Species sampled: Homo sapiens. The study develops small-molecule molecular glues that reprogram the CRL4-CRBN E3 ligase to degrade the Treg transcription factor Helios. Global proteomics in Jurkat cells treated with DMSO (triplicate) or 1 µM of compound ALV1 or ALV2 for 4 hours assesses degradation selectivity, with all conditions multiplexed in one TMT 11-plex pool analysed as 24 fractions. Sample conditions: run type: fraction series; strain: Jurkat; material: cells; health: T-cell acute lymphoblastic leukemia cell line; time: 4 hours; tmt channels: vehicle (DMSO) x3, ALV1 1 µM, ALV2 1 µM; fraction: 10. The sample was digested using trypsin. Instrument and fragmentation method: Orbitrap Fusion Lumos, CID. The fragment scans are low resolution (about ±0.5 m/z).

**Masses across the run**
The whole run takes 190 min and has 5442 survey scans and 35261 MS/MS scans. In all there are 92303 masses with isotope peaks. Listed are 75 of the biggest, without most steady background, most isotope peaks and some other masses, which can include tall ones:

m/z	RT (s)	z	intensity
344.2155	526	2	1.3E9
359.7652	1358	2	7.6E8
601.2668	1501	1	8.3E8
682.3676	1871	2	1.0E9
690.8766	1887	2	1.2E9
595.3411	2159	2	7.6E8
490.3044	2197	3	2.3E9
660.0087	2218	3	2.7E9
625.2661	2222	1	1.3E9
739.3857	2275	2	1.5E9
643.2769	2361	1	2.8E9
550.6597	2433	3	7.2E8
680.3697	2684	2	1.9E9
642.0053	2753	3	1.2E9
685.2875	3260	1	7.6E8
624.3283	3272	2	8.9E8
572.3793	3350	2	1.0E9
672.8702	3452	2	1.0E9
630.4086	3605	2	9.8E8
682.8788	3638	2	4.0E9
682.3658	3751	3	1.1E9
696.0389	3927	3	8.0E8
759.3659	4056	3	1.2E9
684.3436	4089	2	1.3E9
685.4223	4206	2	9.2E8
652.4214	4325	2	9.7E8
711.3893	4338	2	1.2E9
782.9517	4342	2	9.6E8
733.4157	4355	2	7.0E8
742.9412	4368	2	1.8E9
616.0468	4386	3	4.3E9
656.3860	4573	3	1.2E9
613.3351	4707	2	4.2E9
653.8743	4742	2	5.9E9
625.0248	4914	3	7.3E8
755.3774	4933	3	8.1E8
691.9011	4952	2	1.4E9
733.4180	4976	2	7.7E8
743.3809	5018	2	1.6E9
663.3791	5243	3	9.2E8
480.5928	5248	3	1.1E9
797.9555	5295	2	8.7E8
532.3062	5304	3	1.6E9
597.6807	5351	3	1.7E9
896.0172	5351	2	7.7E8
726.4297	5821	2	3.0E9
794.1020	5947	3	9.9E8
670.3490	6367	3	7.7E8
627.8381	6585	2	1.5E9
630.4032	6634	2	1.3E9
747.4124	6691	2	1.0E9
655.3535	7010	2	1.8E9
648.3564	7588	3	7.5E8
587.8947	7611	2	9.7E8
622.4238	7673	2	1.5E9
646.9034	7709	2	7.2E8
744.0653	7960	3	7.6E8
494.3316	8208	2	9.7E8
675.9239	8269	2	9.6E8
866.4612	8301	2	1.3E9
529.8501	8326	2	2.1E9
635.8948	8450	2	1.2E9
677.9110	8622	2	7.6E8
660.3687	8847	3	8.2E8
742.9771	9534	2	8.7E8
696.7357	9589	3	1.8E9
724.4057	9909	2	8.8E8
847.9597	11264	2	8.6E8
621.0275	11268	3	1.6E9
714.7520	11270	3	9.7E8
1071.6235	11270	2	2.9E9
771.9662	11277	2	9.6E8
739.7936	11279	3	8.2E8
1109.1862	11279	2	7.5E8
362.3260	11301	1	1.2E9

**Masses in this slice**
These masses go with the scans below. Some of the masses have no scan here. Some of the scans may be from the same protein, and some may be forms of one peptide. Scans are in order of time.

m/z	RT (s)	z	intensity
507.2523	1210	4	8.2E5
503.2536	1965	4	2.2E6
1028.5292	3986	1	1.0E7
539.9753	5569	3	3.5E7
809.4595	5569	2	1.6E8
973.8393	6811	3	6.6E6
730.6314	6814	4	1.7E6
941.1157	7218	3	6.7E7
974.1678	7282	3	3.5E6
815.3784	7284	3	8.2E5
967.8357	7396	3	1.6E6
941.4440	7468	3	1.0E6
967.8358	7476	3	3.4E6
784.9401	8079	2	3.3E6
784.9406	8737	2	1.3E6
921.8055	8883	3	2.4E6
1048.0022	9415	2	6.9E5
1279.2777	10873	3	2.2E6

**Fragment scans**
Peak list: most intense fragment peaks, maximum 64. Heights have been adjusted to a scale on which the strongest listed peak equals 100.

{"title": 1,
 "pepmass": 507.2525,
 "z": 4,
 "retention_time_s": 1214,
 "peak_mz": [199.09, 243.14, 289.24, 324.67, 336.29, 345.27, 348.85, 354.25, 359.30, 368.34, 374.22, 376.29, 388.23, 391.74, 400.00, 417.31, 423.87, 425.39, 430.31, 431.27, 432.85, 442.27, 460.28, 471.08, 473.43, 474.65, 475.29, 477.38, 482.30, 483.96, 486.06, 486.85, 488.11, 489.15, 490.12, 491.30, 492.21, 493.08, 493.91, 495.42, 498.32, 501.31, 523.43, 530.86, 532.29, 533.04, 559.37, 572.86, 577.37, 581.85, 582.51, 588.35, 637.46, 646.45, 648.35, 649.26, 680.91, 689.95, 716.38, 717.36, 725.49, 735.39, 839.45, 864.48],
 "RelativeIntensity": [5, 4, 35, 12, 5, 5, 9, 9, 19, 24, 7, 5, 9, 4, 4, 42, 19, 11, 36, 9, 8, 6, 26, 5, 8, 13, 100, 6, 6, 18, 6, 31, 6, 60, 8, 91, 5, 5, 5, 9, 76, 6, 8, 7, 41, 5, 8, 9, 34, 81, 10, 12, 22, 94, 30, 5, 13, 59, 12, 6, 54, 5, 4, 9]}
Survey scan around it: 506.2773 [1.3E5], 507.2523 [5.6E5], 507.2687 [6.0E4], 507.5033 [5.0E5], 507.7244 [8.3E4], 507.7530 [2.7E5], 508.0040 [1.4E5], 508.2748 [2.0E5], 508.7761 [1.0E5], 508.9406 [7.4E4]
Top hit: [TMT6plex]-SLM[Oxidation]ASEVDDHHAAIER [99%]
From: Ninein (NIN, Q8N4C6)
Identified fragments:
289.24 → a1
348.85 → y6²⁺
417.31 → y3
430.31 → b2
431.27 → b2 iso1
474.65 → y8²⁺
523.43 → y9-H2O²⁺
530.86 → b8-H2O²⁺
532.29 → y9²⁺
572.86 → y10-H2O²⁺
577.37 → b3
581.85 → y10²⁺
588.35 → b9-H2O²⁺
637.46 → y11-H2O²⁺
646.45 → y11²⁺
648.35 → b4
649.26 → b4 iso1
680.91 → y12-H2O²⁺
689.95 → y12²⁺
716.38 → y13-H2O²⁺
725.49 → y13²⁺
735.39 → b5
864.48 → b6

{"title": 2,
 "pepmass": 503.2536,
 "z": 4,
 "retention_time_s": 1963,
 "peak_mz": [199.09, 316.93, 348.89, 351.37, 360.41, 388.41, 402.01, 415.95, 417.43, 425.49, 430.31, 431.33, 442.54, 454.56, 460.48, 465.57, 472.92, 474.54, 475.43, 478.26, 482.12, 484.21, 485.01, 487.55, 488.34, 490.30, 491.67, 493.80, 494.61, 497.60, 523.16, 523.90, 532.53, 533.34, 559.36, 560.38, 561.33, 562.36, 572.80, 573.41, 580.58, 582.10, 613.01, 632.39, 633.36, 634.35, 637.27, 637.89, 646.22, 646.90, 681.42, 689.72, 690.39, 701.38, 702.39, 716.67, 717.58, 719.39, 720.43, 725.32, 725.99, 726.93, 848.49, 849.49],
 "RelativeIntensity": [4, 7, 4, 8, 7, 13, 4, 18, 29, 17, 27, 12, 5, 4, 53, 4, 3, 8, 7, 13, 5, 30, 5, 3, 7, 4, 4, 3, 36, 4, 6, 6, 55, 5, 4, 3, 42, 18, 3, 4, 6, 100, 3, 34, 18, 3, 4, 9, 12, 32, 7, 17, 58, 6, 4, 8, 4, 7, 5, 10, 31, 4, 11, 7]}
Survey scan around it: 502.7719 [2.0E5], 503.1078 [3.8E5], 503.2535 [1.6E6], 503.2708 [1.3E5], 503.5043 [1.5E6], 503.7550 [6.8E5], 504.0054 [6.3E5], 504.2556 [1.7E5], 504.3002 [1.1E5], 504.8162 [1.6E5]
Against scan 1, this peptide measures about 16.00 Da lighter. Recurring here: scan 1's b2, y9²⁺, y10²⁺, y11²⁺, y12²⁺ and y13²⁺. Shifted by that mass: that scan's b3 to 561.33, b4 to 632.39, b5 to 719.39, b6 to 848.49.
Top hit: [TMT6plex]-SLMASEVDDHHAAIER [99%]
From: Ninein (NIN, Q8N4C6)
Identified fragments:
388.41 → y10³⁺
417.43 → y7²⁺ or y3
430.31 → b2
460.48 → y12³⁺
474.54 → y8²⁺ or b7²⁺
484.21 → y13³⁺
488.34 → y4
532.53 → y9²⁺
559.36 → y5
561.33 → b3
562.36 → b3 iso1
582.10 → y10²⁺
632.39 → b4
633.36 → b4 iso1
646.22 → y11²⁺
689.72 → y12²⁺
701.38 → b5-H2O
719.39 → b5
725.32 → y13²⁺
848.49 → b6
849.49 → b6 iso1

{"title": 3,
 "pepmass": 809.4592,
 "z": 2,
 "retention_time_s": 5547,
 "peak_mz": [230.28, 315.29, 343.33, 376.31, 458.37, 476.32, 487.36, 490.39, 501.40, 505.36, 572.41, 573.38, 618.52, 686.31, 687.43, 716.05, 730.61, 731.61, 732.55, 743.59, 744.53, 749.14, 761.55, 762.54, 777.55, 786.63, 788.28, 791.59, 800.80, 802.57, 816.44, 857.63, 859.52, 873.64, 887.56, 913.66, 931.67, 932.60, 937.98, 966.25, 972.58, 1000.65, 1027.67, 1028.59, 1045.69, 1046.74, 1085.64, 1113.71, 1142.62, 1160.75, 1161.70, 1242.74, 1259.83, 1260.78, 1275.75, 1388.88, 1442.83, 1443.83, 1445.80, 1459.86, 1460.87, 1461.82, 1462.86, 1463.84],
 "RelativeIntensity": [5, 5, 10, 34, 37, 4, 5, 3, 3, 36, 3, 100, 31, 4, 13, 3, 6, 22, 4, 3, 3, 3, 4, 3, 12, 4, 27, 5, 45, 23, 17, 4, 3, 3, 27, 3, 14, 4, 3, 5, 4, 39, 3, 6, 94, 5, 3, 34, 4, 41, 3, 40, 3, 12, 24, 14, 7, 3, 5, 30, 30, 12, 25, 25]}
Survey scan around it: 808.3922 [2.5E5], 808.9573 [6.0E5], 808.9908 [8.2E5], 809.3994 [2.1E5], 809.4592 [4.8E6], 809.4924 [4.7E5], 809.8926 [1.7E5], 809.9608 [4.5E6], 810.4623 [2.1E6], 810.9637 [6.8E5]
Top hit: [TMT6plex]-LDDNEALIEK[TMT6plex] [99%]
From: Signal recognition particle subunit SRP54 (SRP54, P61011)
Identified fragments:
315.29 → a1
343.33 → b1
376.31 → y1
458.37 → b2
487.36 → y2-H2O
505.36 → y2
573.38 → b3
618.52 → y3
687.43 → b4
731.61 → y4
732.55 → y4 iso1
800.80 → p-H2O²⁺
802.57 → y5
816.44 → b5
859.52 → a6
887.56 → b6
913.66 → y6-H2O
931.67 → y6
932.60 → y6 iso1
972.58 → a7
1000.65 → b7
1027.67 → y7-H2O
1028.59 → y7-NH3
1045.69 → y7
1046.74 → y7 iso1
1085.64 → a8
1113.71 → b8
1142.62 → y8-H2O
1160.75 → y8
1161.70 → y8 iso1
1242.74 → b9
1275.75 → y9

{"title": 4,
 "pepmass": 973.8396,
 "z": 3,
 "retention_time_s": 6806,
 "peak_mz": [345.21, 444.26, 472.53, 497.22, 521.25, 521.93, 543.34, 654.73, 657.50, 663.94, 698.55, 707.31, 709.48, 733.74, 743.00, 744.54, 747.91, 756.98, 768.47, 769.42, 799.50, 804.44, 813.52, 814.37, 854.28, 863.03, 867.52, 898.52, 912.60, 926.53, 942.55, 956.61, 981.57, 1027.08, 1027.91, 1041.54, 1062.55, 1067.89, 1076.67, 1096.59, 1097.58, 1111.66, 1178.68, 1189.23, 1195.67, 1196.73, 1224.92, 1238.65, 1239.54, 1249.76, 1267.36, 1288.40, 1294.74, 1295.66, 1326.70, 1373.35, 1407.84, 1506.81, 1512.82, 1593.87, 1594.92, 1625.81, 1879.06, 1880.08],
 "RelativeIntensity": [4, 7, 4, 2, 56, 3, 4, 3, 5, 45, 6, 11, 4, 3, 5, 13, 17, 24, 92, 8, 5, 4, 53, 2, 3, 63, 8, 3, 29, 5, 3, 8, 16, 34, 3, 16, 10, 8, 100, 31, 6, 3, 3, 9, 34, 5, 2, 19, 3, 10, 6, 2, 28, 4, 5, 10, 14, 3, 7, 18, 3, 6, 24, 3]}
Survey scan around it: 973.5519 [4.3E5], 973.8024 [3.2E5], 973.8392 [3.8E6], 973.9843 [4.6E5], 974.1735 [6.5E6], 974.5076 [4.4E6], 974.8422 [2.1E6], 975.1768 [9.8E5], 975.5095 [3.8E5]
Top hit: [TMT6plex]-DRPQEADGIDSVIVVDNVPQVGPDR [99%]
From: Eukaryotic translation initiation factor 3 subunit B (EIF3B, P55884)
Identified fragments:
345.21 → b1
444.26 → y4
521.25 → b7²⁺
543.34 → y5
663.94 → b10²⁺
707.31 → b11²⁺
709.48 → b4-NH3
747.91 → b12-H2O²⁺
756.98 → b12²⁺
768.47 → y7
769.42 → y7 iso1
804.44 → b13-H2O²⁺
813.52 → b13²⁺
863.03 → b14²⁺
867.52 → y8
898.52 → a6
912.60 → b15²⁺
926.53 → b6
981.57 → y9
1027.08 → b17²⁺
1041.54 → b7
1067.89 → b18-H2O²⁺
1076.67 → b18²⁺
1096.59 → y10
1178.68 → y11-NH3
1189.23 → b20²⁺
1195.67 → y11
1196.73 → y11 iso1
1238.65 → b21²⁺
1267.36 → b22²⁺
1288.40 → y24²⁺
1294.74 → y12
1295.66 → y12 iso1
1326.70 → b10
1373.35 → b24²⁺
1407.84 → y13
1506.81 → y14
1512.82 → b12
1593.87 → y15
1594.92 → y15 iso1
1625.81 → b13
1879.06 → y18
1880.08 → y18 iso1

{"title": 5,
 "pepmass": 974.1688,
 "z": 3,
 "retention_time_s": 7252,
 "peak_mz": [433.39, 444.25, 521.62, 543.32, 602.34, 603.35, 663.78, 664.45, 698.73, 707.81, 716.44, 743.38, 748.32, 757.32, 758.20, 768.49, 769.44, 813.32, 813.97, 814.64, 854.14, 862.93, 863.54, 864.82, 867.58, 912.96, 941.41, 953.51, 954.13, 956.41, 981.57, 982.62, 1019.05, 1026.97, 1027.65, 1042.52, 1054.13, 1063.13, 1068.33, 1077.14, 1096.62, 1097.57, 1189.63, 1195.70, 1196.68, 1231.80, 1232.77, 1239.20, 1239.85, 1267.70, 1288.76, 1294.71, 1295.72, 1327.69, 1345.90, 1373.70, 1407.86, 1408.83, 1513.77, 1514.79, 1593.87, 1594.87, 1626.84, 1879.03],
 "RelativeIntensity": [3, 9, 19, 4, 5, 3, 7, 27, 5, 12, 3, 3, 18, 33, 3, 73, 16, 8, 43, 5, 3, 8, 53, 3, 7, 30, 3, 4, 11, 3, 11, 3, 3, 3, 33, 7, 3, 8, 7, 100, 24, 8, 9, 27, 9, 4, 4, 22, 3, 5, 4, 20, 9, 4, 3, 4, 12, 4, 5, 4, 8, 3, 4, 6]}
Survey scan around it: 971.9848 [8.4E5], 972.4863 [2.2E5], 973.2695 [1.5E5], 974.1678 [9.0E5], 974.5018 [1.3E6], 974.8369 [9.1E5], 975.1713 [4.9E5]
Against scan 4, this peptide measures about 0.99 Da heavier. Shared peaks include that scan's y9, y10, y11, y12, y13, y15, y18 and y24²⁺.
Top hit: [TMT6plex]-DRPQ[Deamidated]EADGIDSVIVVDNVPQVGPDR [90%]
From: Eukaryotic translation initiation factor 3 subunit B (EIF3B, P55884)
Identified fragments:
444.25 → y4
543.32 → y5
664.45 → b10²⁺
707.81 → b11²⁺
748.32 → b12-H2O²⁺
757.32 → b12²⁺
768.49 → y7
769.44 → y7 iso1
813.97 → b13²⁺
863.54 → b14²⁺
867.58 → y8
912.96 → b15²⁺
981.57 → y9
982.62 → y9 iso1
1027.65 → b17²⁺
1042.52 → b7
1077.14 → b18²⁺
1096.62 → y10
1189.63 → b20²⁺
1195.70 → y11
1196.68 → y11 iso1
1239.20 → b21²⁺
1267.70 → b22²⁺
1288.76 → y24²⁺
1294.71 → y12
1295.72 → y12 iso1
1327.69 → b10
1373.70 → b24²⁺
1407.86 → y13
1408.83 → y13 iso1
1513.77 → b12
1514.79 → b12 iso1
1593.87 → y15
1594.87 → y15 iso1
1626.84 → b13
1879.03 → y18

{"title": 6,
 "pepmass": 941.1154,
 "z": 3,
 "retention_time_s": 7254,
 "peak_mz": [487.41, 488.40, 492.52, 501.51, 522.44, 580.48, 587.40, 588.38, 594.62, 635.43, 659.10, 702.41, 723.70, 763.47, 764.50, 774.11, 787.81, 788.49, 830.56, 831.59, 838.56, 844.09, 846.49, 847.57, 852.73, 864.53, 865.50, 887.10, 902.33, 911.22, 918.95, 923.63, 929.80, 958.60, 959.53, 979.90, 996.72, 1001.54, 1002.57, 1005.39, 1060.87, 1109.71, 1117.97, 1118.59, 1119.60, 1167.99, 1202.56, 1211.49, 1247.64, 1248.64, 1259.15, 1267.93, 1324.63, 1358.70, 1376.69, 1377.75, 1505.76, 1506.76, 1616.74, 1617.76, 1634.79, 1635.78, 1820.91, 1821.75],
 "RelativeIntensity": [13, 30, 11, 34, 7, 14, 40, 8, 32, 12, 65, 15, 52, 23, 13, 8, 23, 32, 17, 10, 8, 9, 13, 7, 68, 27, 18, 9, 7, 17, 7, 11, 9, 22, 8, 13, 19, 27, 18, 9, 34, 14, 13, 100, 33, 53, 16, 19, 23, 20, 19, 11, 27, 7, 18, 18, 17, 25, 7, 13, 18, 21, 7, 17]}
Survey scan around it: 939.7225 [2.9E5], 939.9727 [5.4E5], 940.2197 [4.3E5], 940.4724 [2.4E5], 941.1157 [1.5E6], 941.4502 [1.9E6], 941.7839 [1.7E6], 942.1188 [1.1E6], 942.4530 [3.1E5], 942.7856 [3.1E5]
Top hit: [TMT6plex]-EYLQTHWEEEEC[Carbamidomethyl]QQDVSLLR [99%]
From: Enolase-phosphatase E1 (ENOPH1, Q9UHY7)
Identified fragments:
488.40 → y4
501.51 → b6²⁺
522.44 → b2
587.40 → y5
588.38 → y5 iso1
594.62 → b7²⁺
635.43 → b3
659.10 → b8²⁺
702.41 → y6
723.70 → b9²⁺ or y17-H2O³⁺
763.47 → b4
764.50 → b4 iso1
787.81 → b10²⁺
830.56 → y7
831.59 → y7 iso1
846.49 → b5-H2O
852.73 → b11²⁺
864.53 → b5
865.50 → b5 iso1
911.22 → y14²⁺
923.63 → b12-H2O²⁺
958.60 → y8
959.53 → y8 iso1
979.90 → y15²⁺
996.72 → b13²⁺
1001.54 → b6
1002.57 → b6 iso1
1060.87 → b14²⁺
1117.97 → b15²⁺
1118.59 → y9
1119.60 → y9 iso1
1167.99 → b16²⁺
1211.49 → b17²⁺
1247.64 → y10
1248.64 → y10 iso1
1267.93 → b18²⁺
1358.70 → y11-H2O
1376.69 → y11
1377.75 → y11 iso1
1505.76 → y12
1616.74 → y13-H2O
1617.76 → y13-NH3
1634.79 → y13
1635.78 → y13 iso1
1820.91 → y14

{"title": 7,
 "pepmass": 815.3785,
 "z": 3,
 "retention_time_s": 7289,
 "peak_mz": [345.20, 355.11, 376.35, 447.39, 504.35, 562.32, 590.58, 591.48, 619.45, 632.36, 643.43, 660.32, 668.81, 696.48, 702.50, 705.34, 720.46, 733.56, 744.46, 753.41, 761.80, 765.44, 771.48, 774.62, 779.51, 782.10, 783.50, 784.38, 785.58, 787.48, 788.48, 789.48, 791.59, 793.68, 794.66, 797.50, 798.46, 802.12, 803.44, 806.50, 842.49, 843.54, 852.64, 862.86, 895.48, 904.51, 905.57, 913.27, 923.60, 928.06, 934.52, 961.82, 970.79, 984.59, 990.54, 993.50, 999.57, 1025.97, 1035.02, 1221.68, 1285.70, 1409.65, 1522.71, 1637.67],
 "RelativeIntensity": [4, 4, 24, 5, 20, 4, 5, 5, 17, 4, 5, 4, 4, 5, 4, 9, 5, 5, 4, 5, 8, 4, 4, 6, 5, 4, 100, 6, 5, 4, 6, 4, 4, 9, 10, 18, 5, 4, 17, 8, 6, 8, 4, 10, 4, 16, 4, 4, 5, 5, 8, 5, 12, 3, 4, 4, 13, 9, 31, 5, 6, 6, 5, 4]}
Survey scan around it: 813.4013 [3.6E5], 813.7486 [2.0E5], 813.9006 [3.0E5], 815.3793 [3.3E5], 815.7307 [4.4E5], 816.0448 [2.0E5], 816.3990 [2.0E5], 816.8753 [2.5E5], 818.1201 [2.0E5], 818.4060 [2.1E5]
Top hit: LMTIMDSMNDQELDSTDGAK[TMT6plex] [99%]
From: Signal recognition particle subunit SRP54 (SRP54, P61011)
Identified fragments:
376.35 → y1
447.39 → y2
504.35 → y3
562.32 → a5
619.45 → y4
702.50 → y5-H2O
705.34 → b6 or b12²⁺
720.46 → y5
761.80 → b13²⁺ or y12²⁺
862.86 → b15²⁺
895.48 → a8
904.51 → y7-H2O or b16-H2O²⁺
923.60 → b8
928.06 → y15²⁺
970.79 → b17²⁺
990.54 → b18-H2O²⁺
993.50 → y16²⁺
999.57 → b18²⁺
1025.97 → b19-H2O²⁺
1035.02 → b19²⁺
1409.65 → b12
1522.71 → b13
1637.67 → b14

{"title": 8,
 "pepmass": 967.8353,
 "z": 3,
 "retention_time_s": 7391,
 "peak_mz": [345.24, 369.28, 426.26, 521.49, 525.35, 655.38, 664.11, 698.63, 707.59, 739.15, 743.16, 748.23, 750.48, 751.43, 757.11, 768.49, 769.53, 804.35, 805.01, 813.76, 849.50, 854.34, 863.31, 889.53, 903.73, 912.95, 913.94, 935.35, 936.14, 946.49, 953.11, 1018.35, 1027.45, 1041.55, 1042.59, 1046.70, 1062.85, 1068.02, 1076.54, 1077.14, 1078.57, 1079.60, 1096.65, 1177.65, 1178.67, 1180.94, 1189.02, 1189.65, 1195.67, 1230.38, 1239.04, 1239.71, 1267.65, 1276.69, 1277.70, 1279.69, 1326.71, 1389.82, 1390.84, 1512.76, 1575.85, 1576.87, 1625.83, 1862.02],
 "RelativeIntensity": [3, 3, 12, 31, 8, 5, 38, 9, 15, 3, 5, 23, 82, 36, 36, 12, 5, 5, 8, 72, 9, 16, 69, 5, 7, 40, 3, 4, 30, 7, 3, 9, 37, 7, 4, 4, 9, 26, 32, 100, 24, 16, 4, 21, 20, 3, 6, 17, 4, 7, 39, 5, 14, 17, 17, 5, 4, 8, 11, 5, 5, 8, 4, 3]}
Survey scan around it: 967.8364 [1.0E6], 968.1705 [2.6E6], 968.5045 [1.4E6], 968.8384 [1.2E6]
Relative to scan 4, this peptide measures about 18.01 Da lighter. Shared peaks include that scan's b13²⁺, b14²⁺, b15²⁺, b17²⁺, b18²⁺, b20²⁺, b21²⁺ and b22²⁺. Moved by the same mass: scan 4's y4 to 426.26, y5 to 525.35, y7 to 750.48, y8 to 849.50, y10 to 1078.57.
Top hit: [TMT6plex]-DRPQEADGIDSVIVVDNVPQVGPD[Dehydrated]R [85%]
From: Eukaryotic translation initiation factor 3 subunit B (EIF3B, P55884)
Identified fragments:
345.24 → b1
369.28 → y3
426.26 → y4
521.49 → b7²⁺
525.35 → y5
664.11 → b10²⁺
698.63 → b11-H2O²⁺ or a4
707.59 → b11²⁺
750.48 → y7
751.43 → y7 iso1
757.11 → b12²⁺
813.76 → b13²⁺
849.50 → y8
854.34 → b14-H2O²⁺ or b14-NH3²⁺
863.31 → b14²⁺
903.73 → b15-H2O²⁺
912.95 → b15²⁺
946.49 → y9-NH3
1018.35 → b17-H2O²⁺
1027.45 → b17²⁺
1041.55 → b7
1042.59 → b7 iso1
1068.02 → b18-H2O²⁺ or b18-NH3²⁺
1076.54 → b18²⁺
1078.57 → y10
1079.60 → y10 iso1
1177.65 → y11
1189.02 → b20²⁺
1239.04 → b21²⁺
1267.65 → b22²⁺
1276.69 → y12
1277.70 → y12 iso1
1326.71 → b10
1389.82 → y13
1512.76 → b12
1575.85 → y15
1625.83 → b13

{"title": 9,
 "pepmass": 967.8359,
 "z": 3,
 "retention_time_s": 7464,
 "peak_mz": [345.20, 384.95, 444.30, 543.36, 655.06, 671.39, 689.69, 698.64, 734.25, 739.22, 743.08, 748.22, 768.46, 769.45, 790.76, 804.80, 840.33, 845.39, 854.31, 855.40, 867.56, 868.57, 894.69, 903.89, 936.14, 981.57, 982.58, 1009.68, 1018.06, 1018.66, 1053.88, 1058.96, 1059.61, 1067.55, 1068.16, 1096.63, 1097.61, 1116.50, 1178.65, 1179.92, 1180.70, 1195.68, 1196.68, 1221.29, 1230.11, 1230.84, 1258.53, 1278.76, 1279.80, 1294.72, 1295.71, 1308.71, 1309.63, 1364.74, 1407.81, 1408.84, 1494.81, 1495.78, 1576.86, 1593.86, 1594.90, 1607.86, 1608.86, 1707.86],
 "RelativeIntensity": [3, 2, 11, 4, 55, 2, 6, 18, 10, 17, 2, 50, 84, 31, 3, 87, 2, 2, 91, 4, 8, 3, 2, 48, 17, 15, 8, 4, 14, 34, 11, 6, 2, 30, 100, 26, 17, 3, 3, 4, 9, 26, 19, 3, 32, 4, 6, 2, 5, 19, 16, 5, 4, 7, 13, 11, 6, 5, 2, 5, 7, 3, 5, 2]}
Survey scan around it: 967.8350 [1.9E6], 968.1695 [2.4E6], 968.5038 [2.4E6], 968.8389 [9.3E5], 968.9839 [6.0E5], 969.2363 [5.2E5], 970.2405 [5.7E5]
Top hit: [TMT6plex]-DRPQEADGID[Dehydrated]SVIVVDNVPQVGPDR [40%]; alternatively [TMT6plex]-DRPQEAD[Dehydrated]GIDSVIVVDNVPQVGPDR [40%]
These differ only in where the modification sits.
From: Eukaryotic translation initiation factor 3 subunit B (EIF3B, P55884), if the peptide is right
Identified fragments under the best match:
345.20 → b1
384.95 → y7²⁺
444.30 → y4
543.36 → y5
655.06 → b10²⁺
671.39 → y6
698.64 → b11²⁺
739.22 → b12-H2O²⁺
748.22 → b12²⁺
768.46 → y7
769.45 → y7 iso1
804.80 → b13²⁺
854.31 → b14²⁺
867.56 → y8
868.57 → y8 iso1
903.89 → b15²⁺
981.57 → y9
982.58 → y9 iso1
1018.06 → b17²⁺
1067.55 → b18²⁺
1096.63 → y10
1097.61 → y10 iso1
1178.65 → y11-NH3
1195.68 → y11
1196.68 → y11 iso1
1230.11 → b21²⁺
1294.72 → y12
1295.71 → y12 iso1
1308.71 → b10
1309.63 → b10 iso1
1407.81 → y13
1408.84 → y13 iso1
1494.81 → b12
1495.78 → b12 iso1
1576.86 → y15-NH3
1593.86 → y15
1607.86 → b13

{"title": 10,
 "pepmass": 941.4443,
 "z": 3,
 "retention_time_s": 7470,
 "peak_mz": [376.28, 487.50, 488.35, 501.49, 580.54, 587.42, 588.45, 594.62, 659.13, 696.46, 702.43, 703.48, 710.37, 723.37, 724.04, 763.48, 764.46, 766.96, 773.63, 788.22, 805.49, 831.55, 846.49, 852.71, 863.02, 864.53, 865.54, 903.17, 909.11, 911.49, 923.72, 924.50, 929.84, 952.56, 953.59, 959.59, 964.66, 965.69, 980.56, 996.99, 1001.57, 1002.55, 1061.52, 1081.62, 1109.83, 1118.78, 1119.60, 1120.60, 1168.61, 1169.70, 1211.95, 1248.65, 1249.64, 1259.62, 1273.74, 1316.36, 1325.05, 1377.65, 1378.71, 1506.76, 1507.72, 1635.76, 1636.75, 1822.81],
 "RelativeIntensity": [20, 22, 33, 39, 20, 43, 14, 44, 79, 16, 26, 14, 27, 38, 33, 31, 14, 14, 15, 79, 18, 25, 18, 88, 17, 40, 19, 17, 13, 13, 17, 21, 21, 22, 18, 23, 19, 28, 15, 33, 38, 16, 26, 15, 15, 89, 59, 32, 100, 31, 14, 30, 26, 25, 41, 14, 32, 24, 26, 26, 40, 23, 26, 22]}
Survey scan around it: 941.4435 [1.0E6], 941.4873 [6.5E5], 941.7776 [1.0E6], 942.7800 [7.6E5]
Relative to scan 6, the neutral mass is about 0.99 Da heavier. The peaks in common include that scan's b8²⁺, b10²⁺, b11²⁺, b17²⁺, y4, y5, y6 and y14²⁺.
Top hit: [TMT6plex]-EYLQTHWEEEEC[Carbamidomethyl]QQ[Deamidated]DVSLLR [65%]; alternatively [TMT6plex]-EYLQTHWEEEEC[Carbamidomethyl]Q[Deamidated]QDVSLLR [30%]
These differ only in where the modification sits.
From: Enolase-phosphatase E1 (ENOPH1, Q9UHY7)
Identified fragments under the best match:
488.35 → y4
501.49 → b6²⁺
587.42 → y5
588.45 → y5 iso1
594.62 → b7²⁺
659.13 → b8²⁺
702.43 → y6
703.48 → y6 iso1
723.37 → b9²⁺
763.48 → b4
764.46 → b4 iso1
788.22 → b10²⁺
831.55 → y7
846.49 → b5-H2O
852.71 → b11²⁺
864.53 → b5
865.54 → b5 iso1
911.49 → y14²⁺
959.59 → y8
1001.57 → b6
1002.55 → b6 iso1
1118.78 → b15²⁺
1119.60 → y9
1120.60 → y9 iso1
1211.95 → b17²⁺
1248.65 → y10
1249.64 → y10 iso1
1325.05 → b19²⁺
1377.65 → y11
1506.76 → y12
1635.76 → y13
1636.75 → y13 iso1

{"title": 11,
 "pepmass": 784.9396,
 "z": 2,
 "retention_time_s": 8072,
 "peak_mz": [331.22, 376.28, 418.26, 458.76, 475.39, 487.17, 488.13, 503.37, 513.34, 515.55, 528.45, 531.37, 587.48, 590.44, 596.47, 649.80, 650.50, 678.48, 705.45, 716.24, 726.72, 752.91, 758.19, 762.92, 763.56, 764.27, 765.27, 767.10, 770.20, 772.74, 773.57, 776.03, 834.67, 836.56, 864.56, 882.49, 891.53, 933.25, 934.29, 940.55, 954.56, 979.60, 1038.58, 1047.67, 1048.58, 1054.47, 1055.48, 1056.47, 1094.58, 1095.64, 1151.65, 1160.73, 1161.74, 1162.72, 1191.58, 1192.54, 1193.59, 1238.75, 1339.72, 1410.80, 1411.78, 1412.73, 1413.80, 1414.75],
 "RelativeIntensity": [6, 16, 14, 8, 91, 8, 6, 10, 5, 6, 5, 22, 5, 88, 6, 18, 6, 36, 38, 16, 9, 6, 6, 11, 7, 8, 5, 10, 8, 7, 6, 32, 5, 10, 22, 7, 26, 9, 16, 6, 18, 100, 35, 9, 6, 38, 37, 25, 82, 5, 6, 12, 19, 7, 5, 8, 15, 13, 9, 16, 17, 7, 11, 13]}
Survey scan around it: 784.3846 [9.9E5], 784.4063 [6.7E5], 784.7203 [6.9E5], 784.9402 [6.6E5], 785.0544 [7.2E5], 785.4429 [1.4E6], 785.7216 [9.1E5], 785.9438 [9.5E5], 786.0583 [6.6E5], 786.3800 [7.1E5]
Top hit: [TMT6plex]-TSIFWN[Deamidated]DVK[TMT6plex] [99%]
From: Eukaryotic translation initiation factor 3 subunit B (EIF3B, P55884)
Identified fragments:
331.22 → b1
376.28 → y1
418.26 → b2
475.39 → y2
503.37 → a3
513.34 → b3-H2O
531.37 → b3
590.44 → y3
650.50 → a4
678.48 → b4
705.45 → y4
776.03 → p-H2O²⁺
836.56 → a5
864.56 → b5
891.53 → y5
979.60 → b6
1038.58 → y6
1094.58 → b7
1095.64 → b7 iso1
1151.65 → y7
1193.59 → b8
1238.75 → y8

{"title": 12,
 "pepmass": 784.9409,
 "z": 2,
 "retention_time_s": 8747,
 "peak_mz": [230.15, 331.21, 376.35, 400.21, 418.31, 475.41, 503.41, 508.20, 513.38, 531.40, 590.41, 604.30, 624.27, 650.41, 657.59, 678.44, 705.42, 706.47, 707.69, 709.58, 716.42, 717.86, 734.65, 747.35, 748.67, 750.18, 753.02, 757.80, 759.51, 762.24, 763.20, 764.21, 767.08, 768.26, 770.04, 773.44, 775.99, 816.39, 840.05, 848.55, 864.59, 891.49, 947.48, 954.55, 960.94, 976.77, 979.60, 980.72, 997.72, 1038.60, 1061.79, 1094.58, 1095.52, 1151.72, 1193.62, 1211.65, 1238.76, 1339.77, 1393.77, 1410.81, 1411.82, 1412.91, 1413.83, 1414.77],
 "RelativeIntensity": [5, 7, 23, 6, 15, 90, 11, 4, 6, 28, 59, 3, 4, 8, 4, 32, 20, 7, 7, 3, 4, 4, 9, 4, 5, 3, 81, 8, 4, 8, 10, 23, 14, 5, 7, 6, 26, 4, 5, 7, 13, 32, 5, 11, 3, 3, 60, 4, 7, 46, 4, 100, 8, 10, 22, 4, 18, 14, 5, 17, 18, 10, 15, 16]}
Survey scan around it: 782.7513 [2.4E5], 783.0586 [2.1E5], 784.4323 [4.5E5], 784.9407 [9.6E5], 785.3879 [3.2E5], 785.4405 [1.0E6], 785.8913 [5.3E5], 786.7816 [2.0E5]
Same precursor as scan 11, but 11 min later. Recurring here: scan 11's y1, y2, y3, y4, y5, y6, y7 and y8.
Top hit: [TMT6plex]-TSIFWN[Deamidated]DVK[TMT6plex] [99%]
From: Eukaryotic translation initiation factor 3 subunit B (EIF3B, P55884)
Identified fragments:
331.21 → b1
376.35 → y1
400.21 → b2-H2O
418.31 → b2
475.41 → y2
503.41 → a3
513.38 → b3-H2O
531.40 → b3
590.41 → y3
650.41 → a4
678.44 → b4
705.42 → y4
706.47 → y4 iso1
775.99 → p-H2O²⁺
864.59 → b5
891.49 → y5
979.60 → b6
980.72 → b6 iso1
1038.60 → y6
1094.58 → b7
1095.52 → b7 iso1
1151.72 → y7
1193.62 → b8
1238.76 → y8

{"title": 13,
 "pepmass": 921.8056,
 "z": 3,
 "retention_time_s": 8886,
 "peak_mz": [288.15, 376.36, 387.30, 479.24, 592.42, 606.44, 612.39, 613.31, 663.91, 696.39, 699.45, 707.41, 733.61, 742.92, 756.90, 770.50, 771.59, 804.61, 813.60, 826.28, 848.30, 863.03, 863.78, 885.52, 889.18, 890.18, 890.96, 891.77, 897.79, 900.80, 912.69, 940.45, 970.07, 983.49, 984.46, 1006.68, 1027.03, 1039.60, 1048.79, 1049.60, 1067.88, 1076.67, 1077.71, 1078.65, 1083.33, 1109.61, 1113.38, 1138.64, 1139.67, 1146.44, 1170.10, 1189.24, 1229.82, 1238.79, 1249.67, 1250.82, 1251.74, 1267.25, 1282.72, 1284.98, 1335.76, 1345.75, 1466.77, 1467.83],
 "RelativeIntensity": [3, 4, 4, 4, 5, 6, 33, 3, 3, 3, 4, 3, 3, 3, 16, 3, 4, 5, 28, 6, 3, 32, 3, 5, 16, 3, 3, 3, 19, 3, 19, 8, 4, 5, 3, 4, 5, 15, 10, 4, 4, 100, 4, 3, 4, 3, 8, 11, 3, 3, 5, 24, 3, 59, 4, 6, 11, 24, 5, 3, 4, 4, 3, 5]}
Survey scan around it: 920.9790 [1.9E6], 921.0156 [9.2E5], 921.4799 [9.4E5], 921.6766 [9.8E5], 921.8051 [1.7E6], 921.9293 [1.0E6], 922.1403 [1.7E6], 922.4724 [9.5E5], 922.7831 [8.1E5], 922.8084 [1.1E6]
Compared with scan 4, the neutral mass is about 156.10 Da lighter. Recurring here: scan 4's b13²⁺, b14²⁺, b15²⁺, b17²⁺, b18²⁺, b20²⁺, b21²⁺ and b22²⁺. Moved by the same mass: scan 4's y4 to 288.15 (y3 here), y5 to 387.30 (y4 here), y7 to 612.39 (y6 here), y10 to 940.45 (y9 here), y11 to 1039.60 (y10 here).
Top hit: [TMT6plex]-DRPQEADGIDSVIVVDNVPQVGPD [99%]
From: Eukaryotic translation initiation factor 3 subunit B (EIF3B, P55884)
Identified fragments:
288.15 → y3
387.30 → y4
606.44 → b9²⁺
612.39 → y6
613.31 → y6 iso1
663.91 → b10²⁺
707.41 → b11²⁺
756.90 → b12²⁺
813.60 → b13²⁺
863.03 → b14²⁺
912.69 → b15²⁺
940.45 → y9
970.07 → b16²⁺
1027.03 → b17²⁺
1039.60 → y10
1076.67 → b18²⁺
1138.64 → y11
1139.67 → y11 iso1
1189.24 → b20²⁺
1238.79 → b21²⁺
1251.74 → y12
1267.25 → b22²⁺

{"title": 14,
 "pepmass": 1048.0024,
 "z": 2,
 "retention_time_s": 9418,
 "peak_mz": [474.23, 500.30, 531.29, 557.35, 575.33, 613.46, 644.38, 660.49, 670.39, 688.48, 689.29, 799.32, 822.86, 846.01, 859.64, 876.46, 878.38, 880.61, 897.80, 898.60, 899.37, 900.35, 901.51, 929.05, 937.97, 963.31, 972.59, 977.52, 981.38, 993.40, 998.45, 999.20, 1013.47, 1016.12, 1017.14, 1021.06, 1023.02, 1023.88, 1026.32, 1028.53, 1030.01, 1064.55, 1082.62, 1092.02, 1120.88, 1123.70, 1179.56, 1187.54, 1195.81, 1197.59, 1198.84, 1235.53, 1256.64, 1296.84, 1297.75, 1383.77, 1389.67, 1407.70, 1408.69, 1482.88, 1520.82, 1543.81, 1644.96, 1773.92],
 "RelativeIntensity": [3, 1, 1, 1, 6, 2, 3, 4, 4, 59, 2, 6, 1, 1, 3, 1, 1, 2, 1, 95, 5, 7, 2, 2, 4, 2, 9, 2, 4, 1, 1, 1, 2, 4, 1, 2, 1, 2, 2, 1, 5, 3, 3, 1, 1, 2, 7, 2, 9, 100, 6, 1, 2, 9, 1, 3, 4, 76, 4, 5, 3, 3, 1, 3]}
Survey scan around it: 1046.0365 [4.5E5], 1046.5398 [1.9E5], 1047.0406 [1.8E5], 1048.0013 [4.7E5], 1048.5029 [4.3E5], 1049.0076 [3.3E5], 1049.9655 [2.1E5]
Top hit: [TMT6plex]-EDTIPIPSLTSC[Carbamidomethyl]TETSD [99%]
From: Eukaryotic translation initiation factor 4 gamma 3 (EIF4G3, O43432)
Identified fragments:
474.23 → b2
557.35 → b3-H2O
575.33 → b3
660.49 → a4
670.39 → b4-H2O
688.48 → b4
689.29 → b4 iso1
799.32 → y7
880.61 → b6-H2O
898.60 → b6
900.35 → y8
901.51 → y8 iso1
977.52 → b7-H2O
1013.47 → y9
1064.55 → b8-H2O
1082.62 → b8
1179.56 → y11-H2O
1195.81 → b9
1197.59 → y11
1296.84 → b10
1297.75 → b10 iso1
1383.77 → b11
1389.67 → y13-H2O
1407.70 → y13
1408.69 → y13 iso1
1520.82 → y14
1543.81 → b12
1773.92 → b14

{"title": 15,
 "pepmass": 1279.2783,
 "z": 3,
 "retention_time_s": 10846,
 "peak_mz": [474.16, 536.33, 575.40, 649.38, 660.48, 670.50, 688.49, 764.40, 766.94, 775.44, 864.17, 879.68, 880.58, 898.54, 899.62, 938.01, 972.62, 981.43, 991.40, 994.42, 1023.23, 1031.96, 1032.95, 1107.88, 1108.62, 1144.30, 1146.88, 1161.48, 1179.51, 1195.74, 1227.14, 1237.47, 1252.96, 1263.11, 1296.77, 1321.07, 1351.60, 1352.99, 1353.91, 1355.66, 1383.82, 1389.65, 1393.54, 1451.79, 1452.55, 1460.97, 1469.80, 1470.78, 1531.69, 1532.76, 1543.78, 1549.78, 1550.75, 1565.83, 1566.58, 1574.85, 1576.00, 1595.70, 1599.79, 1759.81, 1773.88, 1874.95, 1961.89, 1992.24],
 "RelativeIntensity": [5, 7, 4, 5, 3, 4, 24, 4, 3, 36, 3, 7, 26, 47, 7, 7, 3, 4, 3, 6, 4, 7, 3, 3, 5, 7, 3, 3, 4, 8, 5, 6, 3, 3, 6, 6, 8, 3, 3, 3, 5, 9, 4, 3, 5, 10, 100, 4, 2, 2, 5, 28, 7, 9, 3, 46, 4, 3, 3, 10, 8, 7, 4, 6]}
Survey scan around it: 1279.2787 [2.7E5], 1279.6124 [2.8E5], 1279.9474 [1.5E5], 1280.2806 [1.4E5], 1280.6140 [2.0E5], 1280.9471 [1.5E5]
Compared with scan 14, this peptide measures about 1740.82 Da heavier. The peaks in common include that scan's b3, b4, b6, b9, b10, b11, b12 and b14.
Top hit: [TMT6plex]-EDTIPIPSLTSC[Carbamidomethyl]TETSDPLPTNENDDDIC[Carbamidomethyl]K[TMT6plex] [99%]
From: Eukaryotic translation initiation factor 4 gamma 3 (EIF4G3, O43432)
Identified fragments:
474.16 → b2
536.33 → y2
575.40 → b3
649.38 → y3
688.49 → b4
764.40 → y4
775.44 → y11²⁺
880.58 → y13²⁺ or b6-H2O
898.54 → b6
899.62 → b6 iso1
994.42 → y6
1031.96 → y16²⁺
1108.62 → y7
1144.30 → b19²⁺
1195.74 → b9
1227.14 → y19²⁺
1237.47 → y8
1296.77 → b10
1321.07 → y21²⁺
1351.60 → y9
1383.82 → b11
1452.55 → y10
1460.97 → y24-H2O²⁺
1469.80 → y24²⁺
1531.69 → y11-H2O
1543.78 → b12
1549.78 → y11
1550.75 → y11 iso1
1565.83 → y26-H2O²⁺
1574.85 → y26²⁺
1759.81 → y13
1773.88 → b14

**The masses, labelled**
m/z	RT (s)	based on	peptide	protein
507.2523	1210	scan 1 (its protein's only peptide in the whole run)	[TMT6plex]-SLM[Oxidation]ASEVDDHHAAIER	NIN (rests on one peptide)
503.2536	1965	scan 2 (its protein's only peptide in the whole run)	[TMT6plex]-SLMASEVDDHHAAIER	NIN (rests on one peptide)
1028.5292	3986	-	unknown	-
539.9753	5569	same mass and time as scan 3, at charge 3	[TMT6plex]-LDDNEALIEK[TMT6plex]	SRP54
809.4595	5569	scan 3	[TMT6plex]-LDDNEALIEK[TMT6plex]	SRP54
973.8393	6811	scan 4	[TMT6plex]-DRPQEADGIDSVIVVDNVPQVGPDR	EIF3B
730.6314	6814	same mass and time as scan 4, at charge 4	[TMT6plex]-DRPQEADGIDSVIVVDNVPQVGPDR	EIF3B
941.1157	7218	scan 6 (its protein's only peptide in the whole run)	[TMT6plex]-EYLQTHWEEEEC[Carbamidomethyl]QQDVSLLR	ENOPH1 (rests on one peptide)
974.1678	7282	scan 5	[TMT6plex]-DRPQ[Deamidated]EADGIDSVIVVDNVPQVGPDR	EIF3B
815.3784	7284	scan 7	LMTIMDSMNDQELDSTDGAK[TMT6plex]	SRP54
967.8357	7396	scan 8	[TMT6plex]-DRPQEADGIDSVIVVDNVPQVGPD[Dehydrated]R	EIF3B
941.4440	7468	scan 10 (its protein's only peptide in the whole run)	[TMT6plex]-EYLQTHWEEEEC[Carbamidomethyl]QQ[Deamidated]DVSLLR (site uncertain)	ENOPH1 (rests on one peptide)
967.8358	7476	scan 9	[TMT6plex]-DRPQEADGID[Dehydrated]SVIVVDNVPQVGPDR (only a guess)	EIF3B, if the peptide is right
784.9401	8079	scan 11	[TMT6plex]-TSIFWN[Deamidated]DVK[TMT6plex]	EIF3B
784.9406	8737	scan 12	[TMT6plex]-TSIFWN[Deamidated]DVK[TMT6plex]	EIF3B
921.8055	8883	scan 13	[TMT6plex]-DRPQEADGIDSVIVVDNVPQVGPD	EIF3B
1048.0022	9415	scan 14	[TMT6plex]-EDTIPIPSLTSC[Carbamidomethyl]TETSD	EIF4G3
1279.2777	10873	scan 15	[TMT6plex]-EDTIPIPSLTSC[Carbamidomethyl]TETSDPLPTNENDDDIC[Carbamidomethyl]K[TMT6plex]	EIF4G3

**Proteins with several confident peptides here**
- Scans 3 and 7: 2 peptides of Signal recognition particle subunit SRP54 (SRP54, P61011). These scans cover residues 312-321 and 375-394 of its 504 residues.
- Scans 4, 5, 8, 11, 12 and 13: 3 peptides of Eukaryotic translation initiation factor 3 subunit B (EIF3B, P55884). These scans cover residues 175-199 and 316-324 of its 814 residues. Scan 9 may belong here too.
- Scans 14 and 15: 2 peptides of Eukaryotic translation initiation factor 4 gamma 3 (EIF4G3, O43432). These scans cover residues 308-337 of its 1585 residues.